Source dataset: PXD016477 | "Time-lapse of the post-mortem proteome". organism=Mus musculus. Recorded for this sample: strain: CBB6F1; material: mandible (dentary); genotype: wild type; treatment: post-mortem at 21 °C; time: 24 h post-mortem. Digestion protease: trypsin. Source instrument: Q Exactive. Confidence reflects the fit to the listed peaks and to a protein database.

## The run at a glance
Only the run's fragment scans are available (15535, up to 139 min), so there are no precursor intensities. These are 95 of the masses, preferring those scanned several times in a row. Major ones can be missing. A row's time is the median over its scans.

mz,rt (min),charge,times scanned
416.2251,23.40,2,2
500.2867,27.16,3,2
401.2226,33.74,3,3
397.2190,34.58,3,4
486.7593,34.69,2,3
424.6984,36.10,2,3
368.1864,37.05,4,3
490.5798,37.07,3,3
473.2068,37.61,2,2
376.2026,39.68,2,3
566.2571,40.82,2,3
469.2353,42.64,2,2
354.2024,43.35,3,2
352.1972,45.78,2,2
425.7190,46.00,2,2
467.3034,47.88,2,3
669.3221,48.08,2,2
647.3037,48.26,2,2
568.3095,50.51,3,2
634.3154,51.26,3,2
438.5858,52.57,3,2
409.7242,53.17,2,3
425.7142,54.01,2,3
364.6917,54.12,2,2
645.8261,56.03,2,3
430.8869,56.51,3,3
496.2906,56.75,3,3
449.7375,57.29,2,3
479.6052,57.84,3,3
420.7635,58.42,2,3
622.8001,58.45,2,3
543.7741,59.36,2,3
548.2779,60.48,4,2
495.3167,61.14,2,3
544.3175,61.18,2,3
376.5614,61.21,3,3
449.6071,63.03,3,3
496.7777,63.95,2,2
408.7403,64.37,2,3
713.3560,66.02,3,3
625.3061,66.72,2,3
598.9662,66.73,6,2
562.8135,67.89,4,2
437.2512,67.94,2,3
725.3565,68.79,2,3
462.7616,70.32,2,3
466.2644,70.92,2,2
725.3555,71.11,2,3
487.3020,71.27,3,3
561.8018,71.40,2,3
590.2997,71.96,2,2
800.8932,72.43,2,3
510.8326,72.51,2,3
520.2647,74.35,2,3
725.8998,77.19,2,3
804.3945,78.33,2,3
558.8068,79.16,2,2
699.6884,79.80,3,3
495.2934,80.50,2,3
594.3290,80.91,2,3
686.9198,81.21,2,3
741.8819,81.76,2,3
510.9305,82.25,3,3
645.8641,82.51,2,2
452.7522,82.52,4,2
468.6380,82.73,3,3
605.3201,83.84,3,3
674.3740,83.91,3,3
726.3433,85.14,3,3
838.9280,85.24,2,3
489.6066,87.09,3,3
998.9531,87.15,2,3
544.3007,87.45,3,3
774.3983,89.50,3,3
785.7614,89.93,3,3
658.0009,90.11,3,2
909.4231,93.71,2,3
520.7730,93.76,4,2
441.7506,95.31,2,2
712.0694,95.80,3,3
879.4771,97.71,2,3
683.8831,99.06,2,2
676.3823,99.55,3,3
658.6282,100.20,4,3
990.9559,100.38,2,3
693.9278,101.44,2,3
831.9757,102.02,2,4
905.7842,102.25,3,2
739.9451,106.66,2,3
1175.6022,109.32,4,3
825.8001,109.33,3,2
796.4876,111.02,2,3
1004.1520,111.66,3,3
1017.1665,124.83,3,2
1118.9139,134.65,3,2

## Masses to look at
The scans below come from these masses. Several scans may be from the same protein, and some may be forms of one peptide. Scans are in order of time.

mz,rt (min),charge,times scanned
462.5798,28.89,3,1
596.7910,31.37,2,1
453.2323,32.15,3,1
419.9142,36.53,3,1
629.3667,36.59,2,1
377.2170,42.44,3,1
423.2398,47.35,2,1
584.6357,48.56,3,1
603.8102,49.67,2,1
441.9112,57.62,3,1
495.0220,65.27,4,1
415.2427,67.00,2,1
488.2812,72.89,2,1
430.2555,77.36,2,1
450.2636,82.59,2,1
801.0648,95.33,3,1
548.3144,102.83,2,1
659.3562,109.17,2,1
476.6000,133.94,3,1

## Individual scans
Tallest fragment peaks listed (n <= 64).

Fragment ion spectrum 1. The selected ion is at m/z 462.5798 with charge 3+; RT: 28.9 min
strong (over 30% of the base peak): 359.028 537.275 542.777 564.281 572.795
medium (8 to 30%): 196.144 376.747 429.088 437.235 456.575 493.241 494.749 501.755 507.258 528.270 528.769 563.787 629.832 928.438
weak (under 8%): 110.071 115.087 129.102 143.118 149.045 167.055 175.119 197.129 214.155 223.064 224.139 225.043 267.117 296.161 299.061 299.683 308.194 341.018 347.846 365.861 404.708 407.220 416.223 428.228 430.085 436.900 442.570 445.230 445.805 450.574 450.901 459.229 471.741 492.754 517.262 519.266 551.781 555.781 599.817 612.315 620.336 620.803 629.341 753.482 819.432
Peak labels: 572.795 y9 2+, 564.281 y9-NH3 2+, 537.275 y8 2+, 528.769 y8-NH3 2+, 501.755 y7 2+, 563.787 y9-H2O 2+, 493.241 y7-NH3 2+, 437.235 y6 2+, 456.575 precursor-H2O 3+, 528.270 y8-H2O 2+, 175.119 y1, 620.336 y10-H2O 2+, 629.341 y10 2+, 428.228 y6-H2O 2+, 492.754 y7-H2O 2+, 214.155 a2, 224.139 b2-H2O, 308.194 y4 2+, 296.161 b3-NH3, 299.683 y4-NH3 2+
Peptide matches:
* QLAAEEEQRRR, very strong

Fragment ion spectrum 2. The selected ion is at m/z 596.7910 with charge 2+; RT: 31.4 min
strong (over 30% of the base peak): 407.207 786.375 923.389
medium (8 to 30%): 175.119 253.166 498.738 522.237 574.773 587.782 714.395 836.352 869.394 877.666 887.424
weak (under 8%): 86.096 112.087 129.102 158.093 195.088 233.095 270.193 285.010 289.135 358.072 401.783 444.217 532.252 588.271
Peak labels: 786.375 b7, 923.389 y8, 407.207 y3, 887.424 b8, 587.782 precursor-H2O 2+, 253.166 b2-NH3, 175.119 y1, 836.352 y7, 522.237 y4, 444.217 b8 2+, 289.135 y2-NH3, 86.096 Imm-L/I, 270.193 b2, 233.095 internal-TM, 158.093 y1-NH3, 112.087 Imm-R-NH3
Peptide matches:
* IRSNAEDTMR, very strong

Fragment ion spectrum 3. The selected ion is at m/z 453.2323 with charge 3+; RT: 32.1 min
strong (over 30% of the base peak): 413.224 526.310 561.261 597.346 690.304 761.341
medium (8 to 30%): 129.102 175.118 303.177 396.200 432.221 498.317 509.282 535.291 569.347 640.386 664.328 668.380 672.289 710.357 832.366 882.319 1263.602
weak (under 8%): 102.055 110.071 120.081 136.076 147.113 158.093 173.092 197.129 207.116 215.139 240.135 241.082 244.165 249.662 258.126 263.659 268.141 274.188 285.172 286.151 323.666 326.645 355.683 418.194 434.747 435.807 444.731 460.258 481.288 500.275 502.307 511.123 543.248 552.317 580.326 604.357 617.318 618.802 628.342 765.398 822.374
Peak labels: 761.341 y6, 690.304 y5, 597.346 b5, 561.261 y4, 526.310 b4, 413.224 b3, 672.289 y5-H2O, 668.380 b6, 432.221 y3, 640.386 a6, 303.177 y2, 509.282 b4-NH3, 175.118 y1, 569.347 a5, 498.317 a4, 396.200 b3-NH3, 543.248 y4-H2O, 580.326 b5-NH3, 263.659 b4 2+, 286.151 y2-NH3, 207.116 b3 2+, 268.141 b2-NH3, 102.055 Imm-E, 158.093 y1-NH3
Peptide matches:
* QRQLAAEEEQR, very strong

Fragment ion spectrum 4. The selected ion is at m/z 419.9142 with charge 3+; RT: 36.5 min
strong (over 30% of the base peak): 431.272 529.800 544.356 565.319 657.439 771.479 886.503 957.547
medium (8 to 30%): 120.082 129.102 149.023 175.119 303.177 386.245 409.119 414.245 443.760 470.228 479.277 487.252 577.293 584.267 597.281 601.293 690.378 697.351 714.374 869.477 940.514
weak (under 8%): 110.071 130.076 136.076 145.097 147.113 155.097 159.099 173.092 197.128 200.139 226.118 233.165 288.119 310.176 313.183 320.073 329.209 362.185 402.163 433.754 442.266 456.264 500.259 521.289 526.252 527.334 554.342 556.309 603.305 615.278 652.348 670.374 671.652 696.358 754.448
Peak labels: 544.356 y4, 431.272 y3, 886.503 y7, 957.547 y8, 771.479 y6, 529.800 y9 2+, 657.439 y5, 565.319 y10 2+, 869.477 y7-NH3, 601.293 b6, 479.277 y8 2+, 584.267 b6-NH3, 940.514 y8-NH3, 714.374 b7, 303.177 y2, 443.760 y7 2+, 175.119 y1, 697.351 b7-NH3, 487.252 b5, 386.245 y6 2+, 470.228 b5-NH3, 556.309 y10-H2O 2+, 173.092 internal-AT, 145.097 internal-AT-CO, 521.289 y9-NH3 2+, 402.163 internal-TADN, 527.334 y4-NH3, 200.139 b2, 288.119 internal-TAD
Peptide matches:
* KATADNLIKQR, very strong

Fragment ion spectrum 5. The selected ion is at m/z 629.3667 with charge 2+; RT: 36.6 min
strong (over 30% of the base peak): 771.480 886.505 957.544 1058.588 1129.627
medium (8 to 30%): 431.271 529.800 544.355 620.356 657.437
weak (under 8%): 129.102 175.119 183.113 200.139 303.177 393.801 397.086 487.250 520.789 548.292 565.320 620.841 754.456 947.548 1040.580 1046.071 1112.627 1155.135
Same neutral mass as scan 4, in a different charge state and at about the same time. Shared peaks include that scan's y3, y4, y5, y6, y7, y8, y9 2+ and y10 2+.
Peak labels: 1058.588 y9, 1129.627 y10, 957.544 y8, 886.505 y7, 771.480 y6, 620.356 precursor-H2O 2+, 529.800 y9 2+, 544.355 y4, 431.271 y3, 657.437 y5, 1040.580 y9-H2O, 487.250 b5, 754.456 y6-NH3, 520.789 y9-H2O 2+, 565.320 y10 2+, 175.119 y1, 303.177 y2, 200.139 b2, 183.113 b2-NH3
Peptide matches:
* KATADNLIKQR, very strong

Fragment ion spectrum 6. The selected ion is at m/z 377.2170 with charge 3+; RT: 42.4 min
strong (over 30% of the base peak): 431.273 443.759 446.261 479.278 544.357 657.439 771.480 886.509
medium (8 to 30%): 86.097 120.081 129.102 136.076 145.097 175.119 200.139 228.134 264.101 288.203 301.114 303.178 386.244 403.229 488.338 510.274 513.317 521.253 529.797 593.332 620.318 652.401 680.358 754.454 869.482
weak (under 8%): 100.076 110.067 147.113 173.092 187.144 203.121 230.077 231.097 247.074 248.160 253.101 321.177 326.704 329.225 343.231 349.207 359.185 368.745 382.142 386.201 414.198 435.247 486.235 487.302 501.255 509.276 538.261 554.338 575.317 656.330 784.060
Relative to scan 5, this peptide measures about 128.09 Da lighter. Shared peaks include scan 5's y1, y2, y3, y4, y5, y6, y7 and y9 2+.
Peak labels: 544.357 y4, 431.273 y3, 771.480 y6, 657.439 y5, 886.509 y7, 443.759 y7 2+, 479.278 y8 2+, 200.139 internal-NL-CO, 386.244 y6 2+, 86.097 Imm-L/I, 754.454 y6-NH3, 175.119 y1, 228.134 internal-NL, 145.097 a2, 303.178 y2, 869.482 y7-NH3, 301.114 internal-ADN, 529.797 y9 2+, 435.247 y7-NH3 2+, 173.092 b2, 329.225 y5 2+, 230.077 internal-DN, 414.198 internal-ADNL
Peptide matches:
* ATADNLIKQR, very strong

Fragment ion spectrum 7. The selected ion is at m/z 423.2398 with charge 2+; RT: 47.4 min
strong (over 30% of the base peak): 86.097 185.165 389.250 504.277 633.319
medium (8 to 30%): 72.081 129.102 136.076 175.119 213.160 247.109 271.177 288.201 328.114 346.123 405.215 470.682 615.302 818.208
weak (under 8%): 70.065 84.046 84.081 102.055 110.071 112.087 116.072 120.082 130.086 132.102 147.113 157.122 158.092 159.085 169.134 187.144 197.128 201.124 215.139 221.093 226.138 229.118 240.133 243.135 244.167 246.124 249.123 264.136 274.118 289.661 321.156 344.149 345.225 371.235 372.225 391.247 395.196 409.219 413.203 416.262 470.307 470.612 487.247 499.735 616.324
Peak labels: 185.165 a2, 389.250 y3, 633.319 y5, 86.097 Imm-L/I, 504.277 y4, 175.119 y1, 213.160 b2, 72.081 Imm-V, 346.123 internal-EDT, 288.201 y2, 328.114 internal-EDT-H2O, 271.177 y2-NH3, 201.124 internal-VE-CO, 487.247 y4-NH3, 158.092 y1-NH3, 215.139 internal-TL, 102.055 Imm-E, 372.225 y3-NH3, 187.144 internal-TL-CO, 84.046 Imm-E-H2O, 229.118 internal-VE, 112.087 Imm-R-NH3, 197.128 internal-TL-H2O
Peptide matches:
* LVEDTLR, very strong

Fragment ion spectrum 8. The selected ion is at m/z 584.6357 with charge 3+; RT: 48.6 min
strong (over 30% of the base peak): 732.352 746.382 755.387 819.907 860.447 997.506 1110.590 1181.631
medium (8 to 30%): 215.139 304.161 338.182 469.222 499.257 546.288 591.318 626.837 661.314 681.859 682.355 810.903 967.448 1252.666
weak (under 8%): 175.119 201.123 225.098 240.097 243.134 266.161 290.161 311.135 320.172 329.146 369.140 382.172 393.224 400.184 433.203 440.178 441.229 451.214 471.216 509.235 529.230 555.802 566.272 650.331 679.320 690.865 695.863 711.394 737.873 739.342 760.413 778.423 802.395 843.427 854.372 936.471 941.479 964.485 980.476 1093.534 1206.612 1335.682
Peak labels: 997.506 y8, 860.447 y7, 732.352 y6, 1110.590 y9, 755.387 b7, 819.907 y14 2+, 1181.631 y10, 746.382 y13-H2O 2+, 1252.666 y11, 546.288 y4, 626.837 y11 2+, 499.257 y8 2+, 682.355 y12-NH3 2+, 661.314 y5, 810.903 y14-H2O 2+, 591.318 y10 2+, 215.139 a2, 681.859 y12-H2O 2+, 304.161 y2, 690.865 y12 2+, 555.802 y9 2+, 243.134 b2, 311.135 internal-EQA-H2O, 393.224 internal-AALH, 266.161 internal-HK, 1206.612 b11, 175.119 y1, 433.203 y3, 843.427 y7-NH3, 329.146 internal-EQA, 980.476 y8-NH3, 400.184 internal-EQAA
Peptide matches:
* LEEQAALHKADIEER, very strong

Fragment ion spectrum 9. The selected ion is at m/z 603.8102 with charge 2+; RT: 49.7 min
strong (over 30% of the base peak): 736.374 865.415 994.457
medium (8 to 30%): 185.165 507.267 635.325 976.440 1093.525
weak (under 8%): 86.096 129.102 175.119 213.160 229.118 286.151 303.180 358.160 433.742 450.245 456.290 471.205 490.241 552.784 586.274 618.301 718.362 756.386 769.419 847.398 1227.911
Peak labels: 994.457 y8, 865.415 y7, 736.374 y6, 976.440 y8-H2O, 507.267 y4, 1093.525 y9, 635.325 y5, 185.165 a2, 847.398 y7-H2O, 618.301 y5-NH3, 213.160 b2, 86.096 Imm-L/I, 175.119 y1, 450.245 y3, 718.362 y6-H2O, 490.241 y4-NH3, 303.180 y2, 358.160 internal-VEE, 229.118 internal-VE, 286.151 y2-NH3
Peptide matches:
* LVEETQGFQR, very strong

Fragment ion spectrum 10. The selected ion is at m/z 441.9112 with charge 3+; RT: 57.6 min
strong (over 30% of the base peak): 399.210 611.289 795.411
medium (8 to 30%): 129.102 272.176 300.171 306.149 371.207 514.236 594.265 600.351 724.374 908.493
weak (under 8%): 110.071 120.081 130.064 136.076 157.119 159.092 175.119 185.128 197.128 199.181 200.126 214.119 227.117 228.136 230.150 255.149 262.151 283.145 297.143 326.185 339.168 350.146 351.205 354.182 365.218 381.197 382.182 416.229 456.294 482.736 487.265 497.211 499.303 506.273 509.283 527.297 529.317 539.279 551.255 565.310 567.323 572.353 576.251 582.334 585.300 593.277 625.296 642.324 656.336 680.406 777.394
Peak labels: 611.289 y5, 795.411 y7, 399.210 y3, 600.351 b5, 306.149 y5 2+, 514.236 y4, 908.493 y8, 724.374 y6, 371.207 internal-WLA, 300.171 internal-WL, 272.176 internal-WL-CO, 594.265 y5-NH3, 777.394 y7-H2O, 593.277 y5-H2O, 416.229 b3, 529.317 b4, 499.303 internal-KWLA, 230.150 b2, 262.151 y2, 582.334 b5-H2O, 175.119 y1, 572.353 a5, 381.197 y3-H2O, 539.279 y9-NH3 2+, 159.092 Imm-W, 297.143 y5-H2O 2+, 110.071 Imm-H, 497.211 y4-NH3, 350.146 internal-PDH, 185.128 internal-LA, 382.182 y3-NH3
Peptide matches:
* TKWLAIPDHSR, very strong

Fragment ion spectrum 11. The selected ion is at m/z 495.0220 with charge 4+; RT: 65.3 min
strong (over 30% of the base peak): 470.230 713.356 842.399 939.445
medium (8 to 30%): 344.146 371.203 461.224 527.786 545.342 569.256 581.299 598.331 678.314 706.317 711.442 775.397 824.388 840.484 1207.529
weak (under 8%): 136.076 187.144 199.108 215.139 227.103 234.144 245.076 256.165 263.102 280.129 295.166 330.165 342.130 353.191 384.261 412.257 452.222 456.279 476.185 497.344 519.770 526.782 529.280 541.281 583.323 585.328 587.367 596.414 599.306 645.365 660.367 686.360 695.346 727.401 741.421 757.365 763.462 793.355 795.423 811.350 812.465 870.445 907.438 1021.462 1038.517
Peak labels: 939.445 y8, 842.399 y7, 470.230 y8 2+, 713.356 y6, 840.484 b8, 824.388 y7-H2O, 598.331 y5, 706.317 internal-PEDQVH, 371.203 y3, 581.299 y5-NH3, 569.256 internal-PEDQV, 461.224 y12 3+, 711.442 b7, 344.146 internal-VDE, 245.076 internal-DE, 497.344 b5, 795.423 b15-NH3 2+, 695.346 y6-H2O, 1038.517 y9, 519.770 y9 2+, 342.130 internal-PED, 234.144 y2, 353.191 y3-H2O, 596.414 b6, 199.108 internal-PE-CO, 256.165 internal-VGV, 227.103 internal-PE, 384.261 internal-KVGV, 452.222 internal-QVHS
Peptide matches:
* LKVGVVDEVVPEDQVHSK, very strong

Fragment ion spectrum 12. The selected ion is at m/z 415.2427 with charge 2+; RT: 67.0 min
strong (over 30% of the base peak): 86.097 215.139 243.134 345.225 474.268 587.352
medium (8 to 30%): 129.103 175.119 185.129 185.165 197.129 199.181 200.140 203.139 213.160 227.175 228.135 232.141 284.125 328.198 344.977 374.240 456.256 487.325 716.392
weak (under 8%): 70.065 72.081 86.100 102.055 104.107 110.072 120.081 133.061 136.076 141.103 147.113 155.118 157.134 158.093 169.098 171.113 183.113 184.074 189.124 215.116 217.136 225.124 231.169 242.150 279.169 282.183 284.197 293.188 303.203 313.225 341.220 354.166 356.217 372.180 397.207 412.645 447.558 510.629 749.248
Peak labels: 215.139 a2, 587.352 y5, 345.225 y3, 243.134 b2, 86.097 Imm-L/I, 474.268 y4, 328.198 y3-NH3, 175.119 y1, 716.392 y6, 232.141 y2, 456.256 y4-H2O, 372.180 internal-ELE, 215.116 y2-NH3, 158.093 y1-NH3, 102.055 Imm-E, 356.217 b3, 171.113 internal-LG, 354.166 internal-ELE-H2O, 225.124 b2-H2O
Peptide matches:
* LELELGR, very strong

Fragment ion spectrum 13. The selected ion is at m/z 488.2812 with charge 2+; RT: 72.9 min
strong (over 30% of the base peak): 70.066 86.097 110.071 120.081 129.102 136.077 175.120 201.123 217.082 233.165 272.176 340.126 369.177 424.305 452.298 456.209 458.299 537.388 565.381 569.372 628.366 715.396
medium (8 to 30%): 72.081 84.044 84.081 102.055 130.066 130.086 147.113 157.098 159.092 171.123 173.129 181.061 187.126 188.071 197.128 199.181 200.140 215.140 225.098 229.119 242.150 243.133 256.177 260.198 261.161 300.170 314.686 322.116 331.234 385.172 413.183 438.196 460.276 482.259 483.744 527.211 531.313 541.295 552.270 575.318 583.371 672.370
Peak labels: 86.097 Imm-L/I, 715.396 y7, 628.366 y6, 129.102 y1-H2O, 120.081 Imm-F, 233.165 a2, 70.066 Imm-P, 369.177 internal-PAEA, 84.081 Imm-K-NH3, 261.161 b2, 385.172 internal-SPAE, 331.234 y3, 460.276 y4, 147.113 y1, 531.313 y5, 314.686 y6 2+, 130.086 y1-NH3, 260.198 y2, 84.044 Imm-E-H2O, 102.055 Imm-E, 482.259 internal-PAEAL
Peptide matches:
* LFSPAEALK, very strong

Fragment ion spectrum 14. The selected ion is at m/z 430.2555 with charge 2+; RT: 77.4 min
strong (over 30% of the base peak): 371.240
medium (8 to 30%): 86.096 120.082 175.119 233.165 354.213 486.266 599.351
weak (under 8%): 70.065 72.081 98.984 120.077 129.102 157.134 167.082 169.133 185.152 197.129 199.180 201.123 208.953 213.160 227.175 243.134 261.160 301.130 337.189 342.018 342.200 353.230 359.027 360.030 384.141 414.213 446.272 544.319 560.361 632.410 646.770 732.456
Peak labels: 371.240 y3, 233.165 a2, 599.351 y5, 120.082 Imm-F, 486.266 y4, 86.096 Imm-L/I, 354.213 y3-NH3, 175.119 y1, 261.160 b2, 199.180 internal-LL-CO, 353.230 y3-H2O, 197.129 internal-PV, 70.065 Imm-P, 72.081 Imm-V, 342.200 internal-LLD, 227.175 internal-LL, 169.133 internal-PV-CO
Peptide matches:
* FLLDPVR, strong

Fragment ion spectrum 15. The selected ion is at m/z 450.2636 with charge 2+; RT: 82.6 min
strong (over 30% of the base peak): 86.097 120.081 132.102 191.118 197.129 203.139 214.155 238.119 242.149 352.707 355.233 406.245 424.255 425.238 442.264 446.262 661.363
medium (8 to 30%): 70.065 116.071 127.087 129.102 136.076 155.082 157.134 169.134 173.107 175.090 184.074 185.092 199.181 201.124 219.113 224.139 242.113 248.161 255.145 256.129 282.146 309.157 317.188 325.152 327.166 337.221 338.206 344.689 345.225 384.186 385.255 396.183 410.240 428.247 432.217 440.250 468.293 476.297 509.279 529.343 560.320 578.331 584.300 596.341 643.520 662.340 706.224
Peak labels: 86.097 Imm-L/I, 424.255 b4-H2O, 442.264 b4, 132.102 y1, 355.233 b3, 238.119 internal-PGT-H2O, 203.139 y2, 425.238 b4-NH3, 242.149 b2, 214.155 a2, 70.065 Imm-P, 256.129 internal-PGT, 440.250 y5-H2O, 578.331 b6-H2O, 224.139 b2-H2O, 596.341 b6, 242.113 internal-SPG, 337.221 b3-H2O, 327.166 internal-PGTA, 338.206 b3-NH3
Peptide matches:
* QLLSPGTAL, very strong

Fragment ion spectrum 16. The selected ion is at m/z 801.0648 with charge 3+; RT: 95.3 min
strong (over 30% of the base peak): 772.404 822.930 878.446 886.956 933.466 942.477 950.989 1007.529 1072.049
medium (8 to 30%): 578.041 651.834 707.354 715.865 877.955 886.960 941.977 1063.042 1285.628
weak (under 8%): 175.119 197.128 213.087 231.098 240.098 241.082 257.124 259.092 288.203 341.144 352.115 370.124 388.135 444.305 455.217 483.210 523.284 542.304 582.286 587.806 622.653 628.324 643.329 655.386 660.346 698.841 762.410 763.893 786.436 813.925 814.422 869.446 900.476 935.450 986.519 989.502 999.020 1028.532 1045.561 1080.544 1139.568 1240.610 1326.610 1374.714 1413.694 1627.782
Peak labels: 886.956 y14 2+, 950.989 y15 2+, 942.477 y15-NH3 2+, 822.930 y13 2+, 1007.529 y16 2+, 878.446 y14-NH3 2+, 1072.049 y17 2+, 772.404 y12 2+, 715.865 y11 2+, 1285.628 y10-NH3, 941.977 y15-H2O 2+, 877.955 y14-H2O 2+, 707.354 y11-NH3 2+, 651.834 y10 2+, 1063.042 y17-H2O 2+, 999.020 y16-NH3 2+, 444.305 y3, 1028.532 y8-NH3, 370.124 b3-H2O, 241.082 b2-H2O, 1413.694 y11-NH3, 814.422 y13-NH3 2+, 655.386 y5-NH3, 388.135 b3, 587.806 y9 2+, 542.304 y4-NH3, 900.476 y7-NH3, 259.092 b2, 1045.561 y8, 763.893 y12-NH3 2+, 813.925 y13-H2O 2+, 231.098 a2, 786.436 y6-NH3, 483.210 b4-H2O, 523.284 y8 2+, 175.119 y1, 288.203 y2, 257.124 internal-QQ
Peptide matches:
* EEELQQTLQQEQNMLDRLR, very strong

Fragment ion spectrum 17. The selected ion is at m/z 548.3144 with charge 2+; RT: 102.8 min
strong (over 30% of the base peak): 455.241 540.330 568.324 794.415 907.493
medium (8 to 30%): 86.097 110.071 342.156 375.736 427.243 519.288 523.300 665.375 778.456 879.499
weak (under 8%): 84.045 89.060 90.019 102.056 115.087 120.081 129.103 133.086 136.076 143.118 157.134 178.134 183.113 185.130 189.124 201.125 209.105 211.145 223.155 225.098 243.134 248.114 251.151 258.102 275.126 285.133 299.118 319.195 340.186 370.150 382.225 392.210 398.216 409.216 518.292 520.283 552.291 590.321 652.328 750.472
Peak labels: 568.324 b5, 455.241 b4, 540.330 a5, 907.493 b8, 778.456 b7, 665.375 b6, 427.243 a4, 110.071 Imm-H, 342.156 internal-GFH, 86.097 Imm-L/I, 189.124 y2, 251.151 internal-HL, 120.081 Imm-F, 340.186 internal-PLE, 398.216 internal-FHL, 102.056 Imm-E, 223.155 internal-HL-CO, 143.118 a2, 211.145 internal-LP, 243.134 internal-LE, 285.133 internal-FH, 84.045 Imm-E-H2O
Peptide matches:
* LGFHLPLEVA, strong

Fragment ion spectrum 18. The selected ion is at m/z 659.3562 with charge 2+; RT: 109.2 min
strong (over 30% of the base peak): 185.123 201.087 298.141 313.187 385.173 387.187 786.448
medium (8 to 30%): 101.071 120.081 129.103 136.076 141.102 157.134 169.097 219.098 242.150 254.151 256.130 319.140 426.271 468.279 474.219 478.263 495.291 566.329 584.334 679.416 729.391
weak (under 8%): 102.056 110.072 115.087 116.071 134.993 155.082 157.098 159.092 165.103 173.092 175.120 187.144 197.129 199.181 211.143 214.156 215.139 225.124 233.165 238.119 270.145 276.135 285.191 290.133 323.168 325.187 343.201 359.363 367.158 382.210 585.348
Peak labels: 387.187 y4, 201.087 y2-H2O, 298.141 internal-PAE, 313.187 b3, 385.173 internal-SPAE, 169.097 internal-PA, 242.150 internal-LQ, 584.334 b6, 679.416 b7-H2O, 256.130 internal-SPA, 120.081 Imm-F, 157.134 a2, 566.329 b6-H2O, 474.219 y5, 101.071 Imm-Q, 426.271 b4, 141.102 internal-PA-CO, 219.098 y2, 290.133 y3, 285.191 a3, 238.119 internal-SPA-H2O, 215.139 internal-TL, 102.056 Imm-E, 214.156 internal-LQ-CO, 197.129 internal-TL-H2O, 187.144 internal-TL-CO
Peptide matches:
* ALQLGTLFSPAEA, very strong

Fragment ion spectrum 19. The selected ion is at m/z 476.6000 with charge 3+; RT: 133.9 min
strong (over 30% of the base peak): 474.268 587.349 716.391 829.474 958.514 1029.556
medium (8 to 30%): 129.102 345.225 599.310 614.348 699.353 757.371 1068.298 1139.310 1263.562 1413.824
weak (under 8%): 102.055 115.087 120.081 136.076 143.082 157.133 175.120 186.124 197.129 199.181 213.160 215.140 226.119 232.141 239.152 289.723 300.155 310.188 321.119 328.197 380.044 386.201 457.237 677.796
Against scan 12, the neutral mass is about 598.31 Da heavier. Shared peaks include scan 12's y1, y2, y3, y4, y5 and y6.
Peak labels: 1029.556 y9, 587.349 y5, 829.474 y7, 958.514 y8, 474.268 y4, 716.391 y6, 345.225 y3, 599.310 b7, 328.197 y3-NH3, 115.087 a2, 186.124 a3, 457.237 y4-NH3, 143.082 b2, 175.120 y1, 386.201 internal-GKAE, 232.141 y2, 300.155 internal-ELG, 102.055 Imm-E
Peptide matches:
* AAAGKAELELELGR, very strong

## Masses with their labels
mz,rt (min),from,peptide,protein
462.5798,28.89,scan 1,QLAAEEEQRRR,Plec
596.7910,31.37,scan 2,IRSNAEDTMR,Plec
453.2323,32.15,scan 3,QRQLAAEEEQR,Plec
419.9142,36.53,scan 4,KATADNLIKQR,Eci1
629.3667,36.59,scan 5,KATADNLIKQR,Eci1
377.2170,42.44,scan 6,ATADNLIKQR,Eci1
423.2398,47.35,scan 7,LVEDTLR,Plec (or a close relative)
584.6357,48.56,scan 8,LEEQAALHKADIEER,Plec
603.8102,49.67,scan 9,LVEETQGFQR,Plec
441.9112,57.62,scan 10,TKWLAIPDHSR,Eci1
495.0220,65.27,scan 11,LKVGVVDEVVPEDQVHSK,Eci1
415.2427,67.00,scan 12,LELELGR,Plec
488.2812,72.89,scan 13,LFSPAEALK,Eci1
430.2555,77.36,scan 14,FLLDPVR,Plec
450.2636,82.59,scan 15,QLLSPGTAL,Plec
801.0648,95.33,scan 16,EEELQQTLQQEQNMLDRLR,Plec
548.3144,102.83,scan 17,LGFHLPLEVA,Plec
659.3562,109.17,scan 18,ALQLGTLFSPAEA,Eci1
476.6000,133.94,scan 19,AAAGKAELELELGR,Plec

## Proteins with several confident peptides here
- Scans 1, 2, 3, 7, 8, 9, 12, 14, 15, 16, 17 and 19: 12 peptides of Plectin (Plec, Q9QXS1). These scans cover residues 2025-2039, 2057-2063, 2082-2105, 2117-2129, 2207-2225, 2502-2511, 2863-2871, 2882-2888 and 3958-3967 of its 4691 residues. 1 of the peptides could also come from a close relative.
- Scans 4, 5, 6, 10, 11, 13 and 18: 6 peptides of Enoyl-CoA delta isomerase 1, mitochondrial (Eci1, P42125). These scans cover residues 192-222, 228-238 and 247-257 of its 289 residues.